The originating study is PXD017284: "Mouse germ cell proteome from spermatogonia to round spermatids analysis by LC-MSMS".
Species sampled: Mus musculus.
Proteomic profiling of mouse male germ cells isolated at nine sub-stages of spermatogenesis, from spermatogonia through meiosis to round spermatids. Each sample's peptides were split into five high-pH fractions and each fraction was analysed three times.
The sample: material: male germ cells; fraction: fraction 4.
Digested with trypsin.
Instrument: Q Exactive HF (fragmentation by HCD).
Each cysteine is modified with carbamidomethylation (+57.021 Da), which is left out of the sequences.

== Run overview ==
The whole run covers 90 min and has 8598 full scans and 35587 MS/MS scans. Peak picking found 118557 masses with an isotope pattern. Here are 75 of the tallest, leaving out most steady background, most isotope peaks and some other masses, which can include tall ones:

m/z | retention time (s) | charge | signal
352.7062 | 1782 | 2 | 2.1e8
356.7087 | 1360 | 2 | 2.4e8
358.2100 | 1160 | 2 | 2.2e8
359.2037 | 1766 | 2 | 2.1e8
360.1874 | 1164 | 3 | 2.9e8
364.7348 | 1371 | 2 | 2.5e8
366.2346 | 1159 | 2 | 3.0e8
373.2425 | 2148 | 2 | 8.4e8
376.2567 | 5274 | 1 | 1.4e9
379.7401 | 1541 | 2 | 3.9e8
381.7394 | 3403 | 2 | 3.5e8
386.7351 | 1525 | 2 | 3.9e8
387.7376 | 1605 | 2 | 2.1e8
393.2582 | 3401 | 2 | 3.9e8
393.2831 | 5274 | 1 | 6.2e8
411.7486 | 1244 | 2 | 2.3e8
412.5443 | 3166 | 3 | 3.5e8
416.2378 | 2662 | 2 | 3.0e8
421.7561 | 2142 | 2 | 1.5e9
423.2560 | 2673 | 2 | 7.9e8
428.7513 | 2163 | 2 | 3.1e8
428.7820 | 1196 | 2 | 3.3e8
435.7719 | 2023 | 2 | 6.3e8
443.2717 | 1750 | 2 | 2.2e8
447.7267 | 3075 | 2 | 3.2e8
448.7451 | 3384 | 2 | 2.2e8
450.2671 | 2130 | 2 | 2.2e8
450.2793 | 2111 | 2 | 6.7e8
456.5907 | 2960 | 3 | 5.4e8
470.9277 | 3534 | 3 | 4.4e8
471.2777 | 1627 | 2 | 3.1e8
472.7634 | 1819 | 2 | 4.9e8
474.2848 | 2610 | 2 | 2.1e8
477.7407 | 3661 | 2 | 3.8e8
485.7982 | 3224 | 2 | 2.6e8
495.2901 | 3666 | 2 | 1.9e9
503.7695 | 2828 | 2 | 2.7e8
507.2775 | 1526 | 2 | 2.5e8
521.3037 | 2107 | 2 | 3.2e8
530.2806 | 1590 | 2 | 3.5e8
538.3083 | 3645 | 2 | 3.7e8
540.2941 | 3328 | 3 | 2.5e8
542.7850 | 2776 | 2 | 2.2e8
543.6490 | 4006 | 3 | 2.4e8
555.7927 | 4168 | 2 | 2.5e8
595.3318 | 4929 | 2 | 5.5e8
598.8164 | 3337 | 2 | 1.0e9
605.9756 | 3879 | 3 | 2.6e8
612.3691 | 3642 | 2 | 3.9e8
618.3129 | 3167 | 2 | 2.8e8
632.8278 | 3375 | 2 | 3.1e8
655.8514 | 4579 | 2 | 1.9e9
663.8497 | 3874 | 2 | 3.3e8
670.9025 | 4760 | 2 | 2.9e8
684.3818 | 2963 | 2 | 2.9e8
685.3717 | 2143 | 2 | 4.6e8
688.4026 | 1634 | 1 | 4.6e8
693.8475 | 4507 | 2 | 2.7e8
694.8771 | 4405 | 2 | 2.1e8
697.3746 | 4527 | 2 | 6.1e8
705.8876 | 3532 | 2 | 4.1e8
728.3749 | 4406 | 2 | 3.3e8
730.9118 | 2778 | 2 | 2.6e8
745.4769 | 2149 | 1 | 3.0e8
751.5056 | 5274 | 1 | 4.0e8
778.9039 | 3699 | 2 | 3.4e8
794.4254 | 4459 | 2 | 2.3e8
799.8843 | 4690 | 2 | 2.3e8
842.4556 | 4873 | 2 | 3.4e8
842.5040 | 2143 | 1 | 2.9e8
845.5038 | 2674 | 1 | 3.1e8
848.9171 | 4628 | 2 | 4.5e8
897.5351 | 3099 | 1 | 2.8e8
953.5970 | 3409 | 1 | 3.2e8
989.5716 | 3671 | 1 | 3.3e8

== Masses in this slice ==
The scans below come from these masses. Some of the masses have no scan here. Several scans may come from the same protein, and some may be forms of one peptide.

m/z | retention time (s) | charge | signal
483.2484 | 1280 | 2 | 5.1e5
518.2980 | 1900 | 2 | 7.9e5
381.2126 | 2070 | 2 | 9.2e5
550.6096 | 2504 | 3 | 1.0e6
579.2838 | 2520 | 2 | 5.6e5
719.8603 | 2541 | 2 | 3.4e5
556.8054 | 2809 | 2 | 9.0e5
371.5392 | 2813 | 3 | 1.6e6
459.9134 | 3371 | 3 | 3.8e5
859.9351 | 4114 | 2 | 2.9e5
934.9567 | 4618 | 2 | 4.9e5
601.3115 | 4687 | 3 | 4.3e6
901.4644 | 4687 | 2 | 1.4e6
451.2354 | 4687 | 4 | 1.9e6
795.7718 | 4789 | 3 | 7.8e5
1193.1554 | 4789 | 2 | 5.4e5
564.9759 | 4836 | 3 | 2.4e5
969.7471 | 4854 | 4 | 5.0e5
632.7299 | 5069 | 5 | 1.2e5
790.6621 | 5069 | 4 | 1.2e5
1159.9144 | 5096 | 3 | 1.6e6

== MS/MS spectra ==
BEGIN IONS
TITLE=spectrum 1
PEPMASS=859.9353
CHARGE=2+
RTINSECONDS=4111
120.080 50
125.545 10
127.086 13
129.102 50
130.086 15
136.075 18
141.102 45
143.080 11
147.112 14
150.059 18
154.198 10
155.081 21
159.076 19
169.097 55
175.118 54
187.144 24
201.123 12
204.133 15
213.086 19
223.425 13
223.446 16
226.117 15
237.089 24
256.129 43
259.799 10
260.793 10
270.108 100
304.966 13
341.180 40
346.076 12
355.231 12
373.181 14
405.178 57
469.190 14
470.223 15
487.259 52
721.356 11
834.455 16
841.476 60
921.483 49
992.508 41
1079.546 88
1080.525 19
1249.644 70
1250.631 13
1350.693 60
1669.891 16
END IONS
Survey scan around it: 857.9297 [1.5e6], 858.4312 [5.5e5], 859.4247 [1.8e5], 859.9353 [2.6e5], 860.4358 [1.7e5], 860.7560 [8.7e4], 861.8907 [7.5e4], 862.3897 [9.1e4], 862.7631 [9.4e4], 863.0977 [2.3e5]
Fragment assignments:
- b3, 270.108
- y10, 1079.546
- y12, 1249.644
- y13, 1350.693
- y1, 175.118
- y4, 487.259
- immonium F, 120.080
- y8, 921.483
- y9, 992.508
- b2, 155.081
- int. TG, 159.076
- int. PD, 213.086
- y7, 834.455
- b5, 470.223
- y3-17, 373.181
- a2, 127.086
- int. VT, 201.123
- y6, 721.356
Peptide: GPDVTGLSASLSFPSQR
Est. probability: 99%
Source protein: Histone-lysine N-methyltransferase, H3 lysine-79 specific (Dot1l, Q6XZL8)

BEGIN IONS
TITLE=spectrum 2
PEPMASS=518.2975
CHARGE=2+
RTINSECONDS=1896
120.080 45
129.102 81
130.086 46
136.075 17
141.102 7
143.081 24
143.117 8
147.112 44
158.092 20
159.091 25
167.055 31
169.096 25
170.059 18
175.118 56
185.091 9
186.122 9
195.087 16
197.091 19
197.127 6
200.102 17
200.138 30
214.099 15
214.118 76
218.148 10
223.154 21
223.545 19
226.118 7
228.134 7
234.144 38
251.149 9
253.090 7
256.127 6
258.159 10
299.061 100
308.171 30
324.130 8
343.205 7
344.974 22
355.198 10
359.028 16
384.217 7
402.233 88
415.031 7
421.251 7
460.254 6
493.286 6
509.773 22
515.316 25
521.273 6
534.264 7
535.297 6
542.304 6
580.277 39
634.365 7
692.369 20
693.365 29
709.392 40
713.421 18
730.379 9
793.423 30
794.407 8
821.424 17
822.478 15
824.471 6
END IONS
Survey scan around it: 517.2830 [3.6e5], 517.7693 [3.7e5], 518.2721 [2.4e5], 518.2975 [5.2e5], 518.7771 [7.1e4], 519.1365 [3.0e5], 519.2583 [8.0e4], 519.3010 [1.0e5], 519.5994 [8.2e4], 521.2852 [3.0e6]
Fragment assignments:
- y4, 402.233
- y1-18, 129.102
- b2, 214.118
- y1-17, 130.086
- y1, 147.112
- y7, 709.392
- y2-18, 200.138
- int. IGH, 308.171
- y5, 515.316
- y7-17, 692.369
- b2-17, 197.091
- y8, 822.478
- y2, 218.148
- y5(2+), 258.159
- y7(2+), 355.198
- a2, 186.122
- int. IGHL, 421.251
- b4, 384.217
- b6, 634.365
- int. PSA, 256.127
- y9-17(2+), 460.254
- b5, 521.273
- a5, 493.286
Peptide: VNIGHLPSAK
Est. probability: 99%
Source protein: ZZ-type zinc finger-containing protein 3 (Zzz3, Q6KAQ7)

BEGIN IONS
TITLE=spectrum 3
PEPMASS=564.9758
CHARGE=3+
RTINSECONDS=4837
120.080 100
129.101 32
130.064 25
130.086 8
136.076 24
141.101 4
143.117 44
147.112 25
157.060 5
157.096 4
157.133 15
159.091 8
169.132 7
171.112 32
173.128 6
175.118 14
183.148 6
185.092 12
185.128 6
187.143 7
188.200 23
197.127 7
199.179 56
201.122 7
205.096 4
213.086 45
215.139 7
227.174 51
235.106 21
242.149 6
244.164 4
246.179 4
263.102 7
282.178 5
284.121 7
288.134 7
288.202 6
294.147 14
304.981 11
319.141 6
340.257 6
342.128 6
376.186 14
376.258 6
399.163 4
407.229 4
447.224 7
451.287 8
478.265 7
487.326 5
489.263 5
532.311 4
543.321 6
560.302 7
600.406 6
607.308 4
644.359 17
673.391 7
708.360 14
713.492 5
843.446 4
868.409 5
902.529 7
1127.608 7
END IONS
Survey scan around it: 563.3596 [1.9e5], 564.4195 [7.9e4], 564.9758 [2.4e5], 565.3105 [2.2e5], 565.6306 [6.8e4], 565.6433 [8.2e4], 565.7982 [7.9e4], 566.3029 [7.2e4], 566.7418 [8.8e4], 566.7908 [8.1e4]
Fragment assignments: no ion series assigned
Peptide: unassigned

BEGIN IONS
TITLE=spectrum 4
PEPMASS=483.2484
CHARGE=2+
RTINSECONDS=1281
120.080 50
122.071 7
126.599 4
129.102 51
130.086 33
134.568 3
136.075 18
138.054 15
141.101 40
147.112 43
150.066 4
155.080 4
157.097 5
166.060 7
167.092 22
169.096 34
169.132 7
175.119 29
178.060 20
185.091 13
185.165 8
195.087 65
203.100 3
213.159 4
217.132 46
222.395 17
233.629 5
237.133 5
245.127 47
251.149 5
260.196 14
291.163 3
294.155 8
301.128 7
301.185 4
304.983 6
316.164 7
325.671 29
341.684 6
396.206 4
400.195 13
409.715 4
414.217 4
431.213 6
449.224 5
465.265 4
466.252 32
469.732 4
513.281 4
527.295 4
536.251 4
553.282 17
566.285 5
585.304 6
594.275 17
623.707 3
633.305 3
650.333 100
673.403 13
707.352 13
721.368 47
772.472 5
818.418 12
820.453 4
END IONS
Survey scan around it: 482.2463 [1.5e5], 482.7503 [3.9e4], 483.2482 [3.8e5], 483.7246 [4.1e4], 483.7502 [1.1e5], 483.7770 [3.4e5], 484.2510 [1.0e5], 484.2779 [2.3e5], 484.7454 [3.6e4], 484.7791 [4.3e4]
Fragment assignments:
- y6, 650.333
- immonium F, 120.080
- b2, 245.127
- y7, 721.368
- a2, 217.132
- int. PA-28, 141.101
- int. PA, 169.096
- y4, 466.252
- y6(2+), 325.671
- y1, 175.119
- y5, 553.282
- int. PS, 185.091
- y8, 818.418
- b3, 316.164
- y4(2+), 233.629
- int. PS-28, 157.097
- y4-17, 449.224
- int. PG, 155.080
- y8(2+), 409.715
- y5-17, 536.251
- y6-17, 633.305
Peptide: FPAPSPGHR
Est. probability: 99%
Source protein: WAS/WASL-interacting protein family member 1 (Wipf1, Q8K1I7)
Another precursor seems to contribute: GHVHYLIK [z=2] - y1 147.112, b2 195.087, y2 260.196, b3 294.155, b4 431.213, b5 594.275, y5 673.403, y6 772.472

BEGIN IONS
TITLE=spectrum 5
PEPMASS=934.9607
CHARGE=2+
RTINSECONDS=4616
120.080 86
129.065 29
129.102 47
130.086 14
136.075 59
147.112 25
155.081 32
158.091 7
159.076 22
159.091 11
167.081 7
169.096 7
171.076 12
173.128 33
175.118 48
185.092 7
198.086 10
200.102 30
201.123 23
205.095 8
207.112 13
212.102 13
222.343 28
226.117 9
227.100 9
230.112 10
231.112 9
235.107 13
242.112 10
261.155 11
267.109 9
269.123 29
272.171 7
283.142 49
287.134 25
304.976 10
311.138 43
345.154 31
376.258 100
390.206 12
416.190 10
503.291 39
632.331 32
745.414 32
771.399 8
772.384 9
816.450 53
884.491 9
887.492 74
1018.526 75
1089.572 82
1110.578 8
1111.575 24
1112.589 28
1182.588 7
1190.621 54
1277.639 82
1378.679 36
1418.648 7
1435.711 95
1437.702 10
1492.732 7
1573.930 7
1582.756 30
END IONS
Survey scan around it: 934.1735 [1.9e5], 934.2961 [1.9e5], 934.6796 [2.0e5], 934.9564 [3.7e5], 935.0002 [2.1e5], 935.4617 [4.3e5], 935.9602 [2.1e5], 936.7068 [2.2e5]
Fragment assignments:
- y14, 1435.711
- immonium F, 120.080
- y10, 1089.572
- y12, 1277.639
- y9, 1018.526
- y8, 887.492
- y11, 1190.621
- y7, 816.450
- y1, 175.118
- y4, 503.291
- y13, 1378.679
- y6, 745.414
- y5, 632.331
- y15, 1582.756
- b3, 200.102
- b4-18, 269.123
- b2, 129.065
- b4, 287.134
- int. AS, 159.076
- int. SF-28, 207.112
- int. SF, 235.107
- int. AAS-18, 212.102
- y3, 390.206
- int. AAS, 230.112
- b5-18, 416.190
- int. FG, 205.095
- y1-17, 158.091
Peptide: GAASFGTSTAMAALELTNR
Est. probability: 99%
Source protein: Autophagy-related protein 2 homolog B (Atg2b, Q80XK6)

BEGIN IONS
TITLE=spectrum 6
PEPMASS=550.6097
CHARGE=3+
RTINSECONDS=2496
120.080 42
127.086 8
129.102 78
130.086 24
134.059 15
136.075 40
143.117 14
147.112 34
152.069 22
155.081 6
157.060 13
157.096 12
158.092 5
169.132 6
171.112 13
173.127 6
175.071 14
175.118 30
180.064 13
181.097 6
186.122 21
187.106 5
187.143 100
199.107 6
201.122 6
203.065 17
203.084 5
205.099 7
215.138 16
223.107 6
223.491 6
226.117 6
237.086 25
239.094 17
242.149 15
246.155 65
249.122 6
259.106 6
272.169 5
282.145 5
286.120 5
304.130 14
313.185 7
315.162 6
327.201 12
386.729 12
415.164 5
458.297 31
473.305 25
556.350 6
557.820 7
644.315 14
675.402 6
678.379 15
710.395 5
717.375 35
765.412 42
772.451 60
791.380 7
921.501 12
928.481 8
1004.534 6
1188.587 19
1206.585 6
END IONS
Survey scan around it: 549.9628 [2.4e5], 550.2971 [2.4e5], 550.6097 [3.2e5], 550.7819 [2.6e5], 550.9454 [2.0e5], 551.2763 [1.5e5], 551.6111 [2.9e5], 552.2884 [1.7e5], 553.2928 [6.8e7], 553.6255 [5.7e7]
Fragment assignments:
- y1-18, 129.102
- y7, 772.451
- y1, 147.112
- y4, 473.305
- y1-17, 130.086
- b2, 203.065
- a2, 175.071
- y7(2+), 386.729
- y6, 675.402
- y9, 1004.534
Peptide: SDLQAMTMPTTPTKK
Est. probability: 90%
Source protein: Melanoma-associated antigen D1 (Maged2, Q9ER67)

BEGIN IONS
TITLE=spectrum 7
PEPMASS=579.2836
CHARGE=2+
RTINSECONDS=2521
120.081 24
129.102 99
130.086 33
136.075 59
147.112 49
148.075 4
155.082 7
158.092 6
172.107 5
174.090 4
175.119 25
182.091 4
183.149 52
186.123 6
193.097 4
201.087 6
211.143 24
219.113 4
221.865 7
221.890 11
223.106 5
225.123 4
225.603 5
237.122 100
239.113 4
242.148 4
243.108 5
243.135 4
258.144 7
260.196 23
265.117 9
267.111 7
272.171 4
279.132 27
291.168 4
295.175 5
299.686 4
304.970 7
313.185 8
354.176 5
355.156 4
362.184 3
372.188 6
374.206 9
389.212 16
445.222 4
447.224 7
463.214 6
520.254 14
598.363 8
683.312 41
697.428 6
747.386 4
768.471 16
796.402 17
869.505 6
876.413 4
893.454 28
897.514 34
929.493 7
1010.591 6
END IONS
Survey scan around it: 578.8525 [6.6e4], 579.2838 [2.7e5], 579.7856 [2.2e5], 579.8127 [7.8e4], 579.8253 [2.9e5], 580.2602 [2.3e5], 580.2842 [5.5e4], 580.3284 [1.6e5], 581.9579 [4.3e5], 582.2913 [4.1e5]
Fragment assignments:
- a2, 237.122
- y1-18, 129.102
- immonium Y, 136.075
- int. PL-28, 183.149
- y1, 147.112
- y5, 683.312
- y1-17, 130.086
- y7, 893.454
- int. PL, 211.143
- y6, 796.402
- y3, 389.212
- y4, 520.254
- b2, 265.117
- int. YPL, 374.206
- y2-17, 258.144
- y7(2+), 447.224
- y3-17, 372.188
- int. NQ, 243.108
- y7-17, 876.413
Peptide: TYPLYMNQK
Est. probability: 99%
Source protein: N-myc-interactor (Nmi, O35309)

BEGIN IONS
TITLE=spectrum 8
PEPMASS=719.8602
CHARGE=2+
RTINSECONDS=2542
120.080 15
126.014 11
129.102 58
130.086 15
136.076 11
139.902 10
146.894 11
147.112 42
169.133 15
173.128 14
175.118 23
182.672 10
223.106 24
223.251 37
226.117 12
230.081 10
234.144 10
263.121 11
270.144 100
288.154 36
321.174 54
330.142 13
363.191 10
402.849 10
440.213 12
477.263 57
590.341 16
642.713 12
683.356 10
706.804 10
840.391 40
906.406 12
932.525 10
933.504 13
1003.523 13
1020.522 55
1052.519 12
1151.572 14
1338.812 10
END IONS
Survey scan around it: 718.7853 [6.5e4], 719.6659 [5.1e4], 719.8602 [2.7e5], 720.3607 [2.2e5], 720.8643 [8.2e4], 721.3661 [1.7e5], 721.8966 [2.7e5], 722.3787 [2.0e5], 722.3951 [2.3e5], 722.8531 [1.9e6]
Fragment assignments:
- b3-18, 270.144
- y1-18, 129.102
- y5, 477.263
- y10, 1020.522
- y3, 321.174
- y1, 147.112
- b3, 288.154
- y6, 590.341
- y1-17, 130.086
- y11, 1151.572
- y9, 933.504
- y2, 234.144
Peptide: SSLMSNQTLGVSSK
Est. probability: 99%
Source protein: Centrosomal protein of 68 kDa (Cep68, Q8C0D9)

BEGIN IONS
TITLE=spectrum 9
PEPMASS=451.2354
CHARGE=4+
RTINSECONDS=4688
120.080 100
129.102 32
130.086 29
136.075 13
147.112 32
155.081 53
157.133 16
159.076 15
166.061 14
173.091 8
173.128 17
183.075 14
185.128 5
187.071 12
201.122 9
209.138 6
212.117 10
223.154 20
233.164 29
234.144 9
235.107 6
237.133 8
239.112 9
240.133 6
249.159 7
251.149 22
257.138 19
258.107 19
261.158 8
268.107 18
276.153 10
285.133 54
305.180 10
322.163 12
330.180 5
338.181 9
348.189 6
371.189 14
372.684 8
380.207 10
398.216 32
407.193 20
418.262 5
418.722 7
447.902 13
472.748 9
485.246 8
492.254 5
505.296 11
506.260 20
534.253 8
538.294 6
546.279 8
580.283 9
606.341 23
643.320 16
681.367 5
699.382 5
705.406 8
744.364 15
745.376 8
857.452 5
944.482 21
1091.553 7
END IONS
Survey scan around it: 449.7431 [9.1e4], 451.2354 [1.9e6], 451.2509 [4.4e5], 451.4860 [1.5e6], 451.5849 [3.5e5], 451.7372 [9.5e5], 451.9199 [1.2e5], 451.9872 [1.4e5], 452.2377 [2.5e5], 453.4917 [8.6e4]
Fragment assignments:
- immonium F, 120.080
- int. LFH, 398.216
- y1, 147.112
- y1-18, 129.102
- y1-17, 130.086
- y8, 944.482
- y4, 506.260
- y3, 407.193
- y5, 643.320
- y6, 744.364
- b2-18, 183.075
- y11(3+), 447.902
- y5(2+), 322.163
- y2, 276.153
- int. THV, 338.181
- y8(2+), 472.748
- b5-18, 580.283
- a2, 173.091
- y9(2+), 546.279
- int. HLFS, 485.246
- y6(2+), 372.684
- y9, 1091.553
- int. LFS, 348.189
- int. LFS-18, 330.180
- y7, 857.452
Peptide: EALFHLFSLTHVMEK
Est. probability: 99%
Source protein: Protein zyg-11 homolog B (Zyg11b, Q3UFS0)
Another precursor seems to contribute: DAAIYLVTSLASK [z=3] - b2 187.071, y2 234.144, b3 258.107, y3 305.180, b4 371.189, y4 418.262, y5 505.296, b5 534.253, y6 606.341, y7 705.406

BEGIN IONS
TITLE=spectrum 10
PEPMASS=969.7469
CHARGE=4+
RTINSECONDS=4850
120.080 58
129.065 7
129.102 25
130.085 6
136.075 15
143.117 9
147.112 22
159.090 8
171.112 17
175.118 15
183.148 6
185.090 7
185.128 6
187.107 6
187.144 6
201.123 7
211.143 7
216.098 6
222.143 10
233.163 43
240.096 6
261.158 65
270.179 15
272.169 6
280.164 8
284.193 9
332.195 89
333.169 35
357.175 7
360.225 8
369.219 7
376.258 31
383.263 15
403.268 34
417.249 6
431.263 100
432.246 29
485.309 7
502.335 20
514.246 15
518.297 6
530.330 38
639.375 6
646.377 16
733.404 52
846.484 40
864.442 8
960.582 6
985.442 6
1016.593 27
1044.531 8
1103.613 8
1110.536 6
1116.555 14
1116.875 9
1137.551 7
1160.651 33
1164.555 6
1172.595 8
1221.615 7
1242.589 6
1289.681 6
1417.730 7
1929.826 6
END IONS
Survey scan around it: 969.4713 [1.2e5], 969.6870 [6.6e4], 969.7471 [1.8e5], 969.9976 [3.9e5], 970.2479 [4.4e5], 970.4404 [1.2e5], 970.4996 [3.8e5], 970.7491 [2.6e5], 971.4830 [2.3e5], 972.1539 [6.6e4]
Fragment assignments:
- b4, 431.263
- b3, 332.195
- b2, 261.158
- immonium F, 120.080
- y7, 733.404
- a2, 233.163
- y8, 846.484
- b5, 530.330
- y3, 333.169
- a4, 403.268
- y12, 1160.651
- y4, 432.246
- y10, 1016.593
- y1-18, 129.102
- y1, 147.112
- a5, 502.335
- int. AV, 171.112
- y6, 646.377
- int. AVV, 270.179
- int. PSLTD, 514.246
- int. LAVV, 383.263
- int. AV-28, 143.117
- int. LAV, 284.193
- y11, 1103.613
- y23(2+), 1172.595
- b24-17(2+), 1221.615
- y14, 1417.730
- int. PS, 185.090
- int. SL, 201.123
- int. VEQ, 357.175
- int. LA, 185.128
- int. NT, 216.098
- y1-17, 130.085
- int. SV, 187.107
Peptide: FLAVVPSLTDSSESVSGQRPNTSVEQGSGLLSTLVGEK
Est. probability: 90%
Source protein: WD repeat and FYVE domain-containing protein 3 (Wdfy3, Q6VNB8)

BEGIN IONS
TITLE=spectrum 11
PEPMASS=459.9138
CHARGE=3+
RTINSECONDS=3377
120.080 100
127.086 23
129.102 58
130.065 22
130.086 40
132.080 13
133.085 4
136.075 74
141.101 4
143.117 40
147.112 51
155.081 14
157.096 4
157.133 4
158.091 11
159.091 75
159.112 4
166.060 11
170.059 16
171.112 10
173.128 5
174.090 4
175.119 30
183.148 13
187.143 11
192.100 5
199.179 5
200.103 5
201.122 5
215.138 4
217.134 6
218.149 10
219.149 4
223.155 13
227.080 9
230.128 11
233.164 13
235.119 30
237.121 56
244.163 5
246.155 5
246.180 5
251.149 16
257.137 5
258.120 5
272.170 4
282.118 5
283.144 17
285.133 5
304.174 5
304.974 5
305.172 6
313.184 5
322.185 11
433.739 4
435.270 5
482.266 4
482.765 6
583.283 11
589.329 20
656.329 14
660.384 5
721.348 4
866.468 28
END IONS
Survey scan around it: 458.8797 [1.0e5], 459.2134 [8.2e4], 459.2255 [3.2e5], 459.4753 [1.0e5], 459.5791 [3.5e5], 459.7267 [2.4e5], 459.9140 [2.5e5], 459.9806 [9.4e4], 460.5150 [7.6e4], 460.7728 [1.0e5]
Fragment assignments:
- immonium W, 159.091
- y1-18, 129.102
- y1, 147.112
- a2, 143.117
- y1-17, 130.086
- y8, 866.468
- y6, 656.329
- b2, 171.112
- y9(2+) 13C, 482.765
- int. GSH, 282.118
- y9(2+), 482.266
- y8(2+), 433.739
Peptide: GLWGPPIGSHLDK picked at isotope +1
Est. probability: 80%
Other candidates: another sequence or form, probability 20%
Source protein: WD repeat and FYVE domain-containing protein 3 (Wdfy3, Q6VNB8), if the peptide is right

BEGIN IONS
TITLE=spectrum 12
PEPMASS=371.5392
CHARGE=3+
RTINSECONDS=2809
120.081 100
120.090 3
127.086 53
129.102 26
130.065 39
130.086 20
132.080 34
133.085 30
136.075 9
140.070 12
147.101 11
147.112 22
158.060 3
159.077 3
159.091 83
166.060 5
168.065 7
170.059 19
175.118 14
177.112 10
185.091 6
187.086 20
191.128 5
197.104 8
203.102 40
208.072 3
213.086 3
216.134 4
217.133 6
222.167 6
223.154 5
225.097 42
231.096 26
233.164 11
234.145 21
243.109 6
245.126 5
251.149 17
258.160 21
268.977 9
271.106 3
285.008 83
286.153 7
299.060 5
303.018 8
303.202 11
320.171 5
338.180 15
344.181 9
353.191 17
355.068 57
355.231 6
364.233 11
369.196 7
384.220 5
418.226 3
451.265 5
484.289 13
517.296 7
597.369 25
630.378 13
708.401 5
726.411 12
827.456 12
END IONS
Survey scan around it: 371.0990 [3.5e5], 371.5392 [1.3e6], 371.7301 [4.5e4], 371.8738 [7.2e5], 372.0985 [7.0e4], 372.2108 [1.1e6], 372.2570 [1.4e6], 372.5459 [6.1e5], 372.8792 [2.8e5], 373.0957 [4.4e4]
Fragment assignments:
- immonium W, 159.091
- y1-18, 129.102
- y5, 597.369
- y1, 147.112
- a2, 258.160
- y2, 234.145
- y1-17, 130.086
- y3-18, 353.191
- int. IHS, 338.180
- y4, 484.289
- y6, 726.411
- y7, 827.456
- int. LIH, 364.233
- int. TEL, 344.181
- b2, 286.153
- int. IHS-18, 320.171
- int. LIHS, 451.265
- y6-18, 708.401
- y2-18, 216.134
Peptide: VWTELIHSK
Est. probability: 99%
Source protein: WD repeat and FYVE domain-containing protein 3 (Wdfy3, Q6VNB8)
Another precursor seems to contribute: FLSHLVDGVK [z=3] - y3 303.202, y4 418.226, y5 517.296, y6 630.378

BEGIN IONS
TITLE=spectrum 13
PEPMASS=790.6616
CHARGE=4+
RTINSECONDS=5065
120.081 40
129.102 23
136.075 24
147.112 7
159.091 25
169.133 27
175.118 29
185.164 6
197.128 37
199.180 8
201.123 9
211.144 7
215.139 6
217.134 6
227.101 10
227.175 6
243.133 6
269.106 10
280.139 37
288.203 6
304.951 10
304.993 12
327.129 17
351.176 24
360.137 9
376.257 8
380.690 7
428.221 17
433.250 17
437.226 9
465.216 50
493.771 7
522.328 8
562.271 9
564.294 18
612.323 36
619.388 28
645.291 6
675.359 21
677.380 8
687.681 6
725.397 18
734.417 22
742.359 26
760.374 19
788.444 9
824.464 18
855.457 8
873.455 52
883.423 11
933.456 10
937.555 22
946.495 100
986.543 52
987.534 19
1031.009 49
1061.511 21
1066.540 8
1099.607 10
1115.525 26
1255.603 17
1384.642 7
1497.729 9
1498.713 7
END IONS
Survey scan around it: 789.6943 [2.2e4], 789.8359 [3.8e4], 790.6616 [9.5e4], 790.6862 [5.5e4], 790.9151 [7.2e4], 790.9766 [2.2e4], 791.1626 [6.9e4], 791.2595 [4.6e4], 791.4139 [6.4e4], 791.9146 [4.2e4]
Fragment assignments:
- y8, 946.495
- b9, 873.455
- b10, 986.543
- b5, 465.216
- y18(2+), 1031.009
- immonium F, 120.081
- b3, 280.139
- int. PV, 197.128
- y1, 175.118
- y5, 619.388
- int. PV-28, 169.133
- b8-18, 742.359
- b4, 351.176
- y6, 734.417
- y9, 1061.511
- b8, 760.374
- int. PVVHM, 564.294
- y11, 1255.603
- b9-18(2+), 428.221
- y15(2+), 883.423
- b11, 1099.607
- int. HM, 269.106
- y13, 1497.729
- b6, 562.271
- b9(2+), 437.226
- int. PPTLL, 522.328
- int. LL-28, 199.180
- int. PVVHML, 677.380
- int. LP, 211.144
- y12, 1384.642
- b10(2+), 493.771
- b8(2+), 380.690
- y2, 288.203
- int. TL, 215.139
- y18(3+), 687.681
- int. LL, 227.175
- int. LE, 243.133
Peptide: AAHANPPTLLLPVVHMLEGHDPDDLAFLR
Est. probability: 99%
Source protein: Mannosyl-oligosaccharide glucosidase (Mogs, Q80UM7)

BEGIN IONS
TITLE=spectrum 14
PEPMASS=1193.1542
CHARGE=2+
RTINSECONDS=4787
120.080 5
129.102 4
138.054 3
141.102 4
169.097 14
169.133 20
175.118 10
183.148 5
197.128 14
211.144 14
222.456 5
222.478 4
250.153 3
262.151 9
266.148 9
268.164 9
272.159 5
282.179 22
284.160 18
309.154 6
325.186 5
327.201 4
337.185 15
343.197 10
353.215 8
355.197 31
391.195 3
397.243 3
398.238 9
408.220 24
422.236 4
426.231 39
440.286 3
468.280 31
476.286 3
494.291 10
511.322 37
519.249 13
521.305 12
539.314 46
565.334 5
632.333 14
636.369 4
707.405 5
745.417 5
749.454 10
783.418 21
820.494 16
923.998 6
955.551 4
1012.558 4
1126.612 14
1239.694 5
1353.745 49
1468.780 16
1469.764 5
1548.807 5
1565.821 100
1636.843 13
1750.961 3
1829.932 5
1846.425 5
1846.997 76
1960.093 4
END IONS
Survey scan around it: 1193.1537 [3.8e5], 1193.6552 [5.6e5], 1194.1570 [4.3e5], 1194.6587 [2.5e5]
Fragment assignments:
- y16, 1565.821
- y19, 1846.997
- y14, 1353.745
- b6, 539.314
- b5, 426.231
- a6, 511.322
- int. PVSAL, 468.280
- b4, 355.197
- b5-18, 408.220
- int. ALP, 282.179
- y16(2+), 783.418
- int. PV-28, 169.133
- int. PVS, 284.160
- b9, 820.494
- y15, 1468.780
- b4-18, 337.185
- y6, 632.333
- b2, 169.097
- int. PV, 197.128
- y12, 1126.612
- int. LP, 211.144
- y5, 519.249
- y17, 1636.843
- b6-18, 521.305
- y1, 175.118
- b8, 749.454
- b3, 268.164
- int. PVS-18, 266.148
- y2, 262.151
- a5, 398.238
- y19(2+), 923.998
- y16-17, 1548.807
- y7, 745.417
- y13, 1239.694
- int. GGPI, 325.186
- int. LP-28, 183.148
- int. SAL, 272.159
- int. PVSALP, 565.334
- a2, 141.102
- b7, 636.369
- y9, 955.551
- y20, 1960.093
- a4, 327.201
- b3-18, 250.153
- y3, 391.195
Peptide: APVSALPLAPN[Deamidated]NLGGGPIILGAESR
Est. probability: 95%
Source protein: Syntaxin-5 (Stx5, Q8K1E0)

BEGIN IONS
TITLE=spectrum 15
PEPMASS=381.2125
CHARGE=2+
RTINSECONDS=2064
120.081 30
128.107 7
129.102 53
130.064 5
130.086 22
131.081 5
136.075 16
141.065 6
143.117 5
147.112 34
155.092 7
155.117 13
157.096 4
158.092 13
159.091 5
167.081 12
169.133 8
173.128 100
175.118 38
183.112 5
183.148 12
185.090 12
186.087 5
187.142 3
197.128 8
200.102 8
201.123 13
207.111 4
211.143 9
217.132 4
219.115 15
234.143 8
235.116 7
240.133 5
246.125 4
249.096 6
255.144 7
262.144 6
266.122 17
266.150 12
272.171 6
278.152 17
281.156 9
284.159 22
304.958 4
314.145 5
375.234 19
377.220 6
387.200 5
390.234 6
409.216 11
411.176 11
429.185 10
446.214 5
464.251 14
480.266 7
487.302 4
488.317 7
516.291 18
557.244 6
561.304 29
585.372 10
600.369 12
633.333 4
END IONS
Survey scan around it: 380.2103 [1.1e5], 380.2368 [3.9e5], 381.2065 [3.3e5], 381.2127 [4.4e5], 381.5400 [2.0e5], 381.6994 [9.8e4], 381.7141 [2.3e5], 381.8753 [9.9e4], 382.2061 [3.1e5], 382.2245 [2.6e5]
Fragment assignments:
- a2, 173.128
- y1-18, 129.102
- y1, 147.112
- y5, 561.304
- y1-17, 130.086
- int. PSV, 284.159
- y2, 278.152
- y4, 464.251
- b2, 201.123
- int. PSV-18, 266.150
- y5(2+), 281.156
- y3, 377.220
- b2-18, 183.112
Peptide: SLPSVMK
Est. probability: 99%
Source protein: Mpv17-like protein 2 (Mpv17l2, Q8VIK2)

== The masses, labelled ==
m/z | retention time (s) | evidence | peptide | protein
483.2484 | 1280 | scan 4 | FPAPSPGHR | Wipf1
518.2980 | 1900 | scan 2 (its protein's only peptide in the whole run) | VNIGHLPSAK | Zzz3 (rests on one peptide)
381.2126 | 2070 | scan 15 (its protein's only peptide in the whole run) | SLPSVMK | Mpv17l2 (rests on one peptide)
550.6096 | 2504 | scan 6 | SDLQAMTMPTTPTKK | Maged2
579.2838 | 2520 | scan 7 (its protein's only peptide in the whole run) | TYPLYMNQK | Nmi (rests on one peptide)
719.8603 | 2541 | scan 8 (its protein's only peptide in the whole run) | SSLMSNQTLGVSSK | Cep68 (rests on one peptide)
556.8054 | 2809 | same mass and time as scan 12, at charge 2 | VWTELIHSK | Wdfy3
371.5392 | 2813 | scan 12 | VWTELIHSK | Wdfy3
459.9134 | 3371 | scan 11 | GLWGPPIGSHLDK picked at isotope +1 (uncertain) | Wdfy3, if the peptide is right
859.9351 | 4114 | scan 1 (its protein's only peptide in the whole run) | GPDVTGLSASLSFPSQR | Dot1l (rests on one peptide)
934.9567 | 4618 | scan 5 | GAASFGTSTAMAALELTNR | Atg2b
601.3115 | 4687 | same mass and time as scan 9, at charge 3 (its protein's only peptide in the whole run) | EALFHLFSLTHVMEK | Zyg11b (rests on one peptide)
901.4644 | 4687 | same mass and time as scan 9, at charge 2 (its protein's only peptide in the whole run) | EALFHLFSLTHVMEK | Zyg11b (rests on one peptide)
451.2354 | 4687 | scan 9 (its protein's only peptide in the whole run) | EALFHLFSLTHVMEK | Zyg11b (rests on one peptide)
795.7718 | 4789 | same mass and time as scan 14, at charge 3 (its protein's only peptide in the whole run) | APVSALPLAPN[Deamidated]NLGGGPIILGAESR | Stx5 (rests on one peptide)
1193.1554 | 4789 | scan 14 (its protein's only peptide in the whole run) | APVSALPLAPN[Deamidated]NLGGGPIILGAESR | Stx5 (rests on one peptide)
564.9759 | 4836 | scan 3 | unknown | -
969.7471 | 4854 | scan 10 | FLAVVPSLTDSSESVSGQRPNTSVEQGSGLLSTLVGEK | Wdfy3
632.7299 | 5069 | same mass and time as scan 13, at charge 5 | AAHANPPTLLLPVVHMLEGHDPDDLAFLR | Mogs
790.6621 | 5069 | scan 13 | AAHANPPTLLLPVVHMLEGHDPDDLAFLR | Mogs
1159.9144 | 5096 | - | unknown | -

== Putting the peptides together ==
- Scans 10 and 12: 2 peptides of WD repeat and FYVE domain-containing protein 3 (Wdfy3, Q6VNB8). These scans cover residues 2202-2210 and 2637-2674 of its 3508 residues. Scan 11 may belong here too.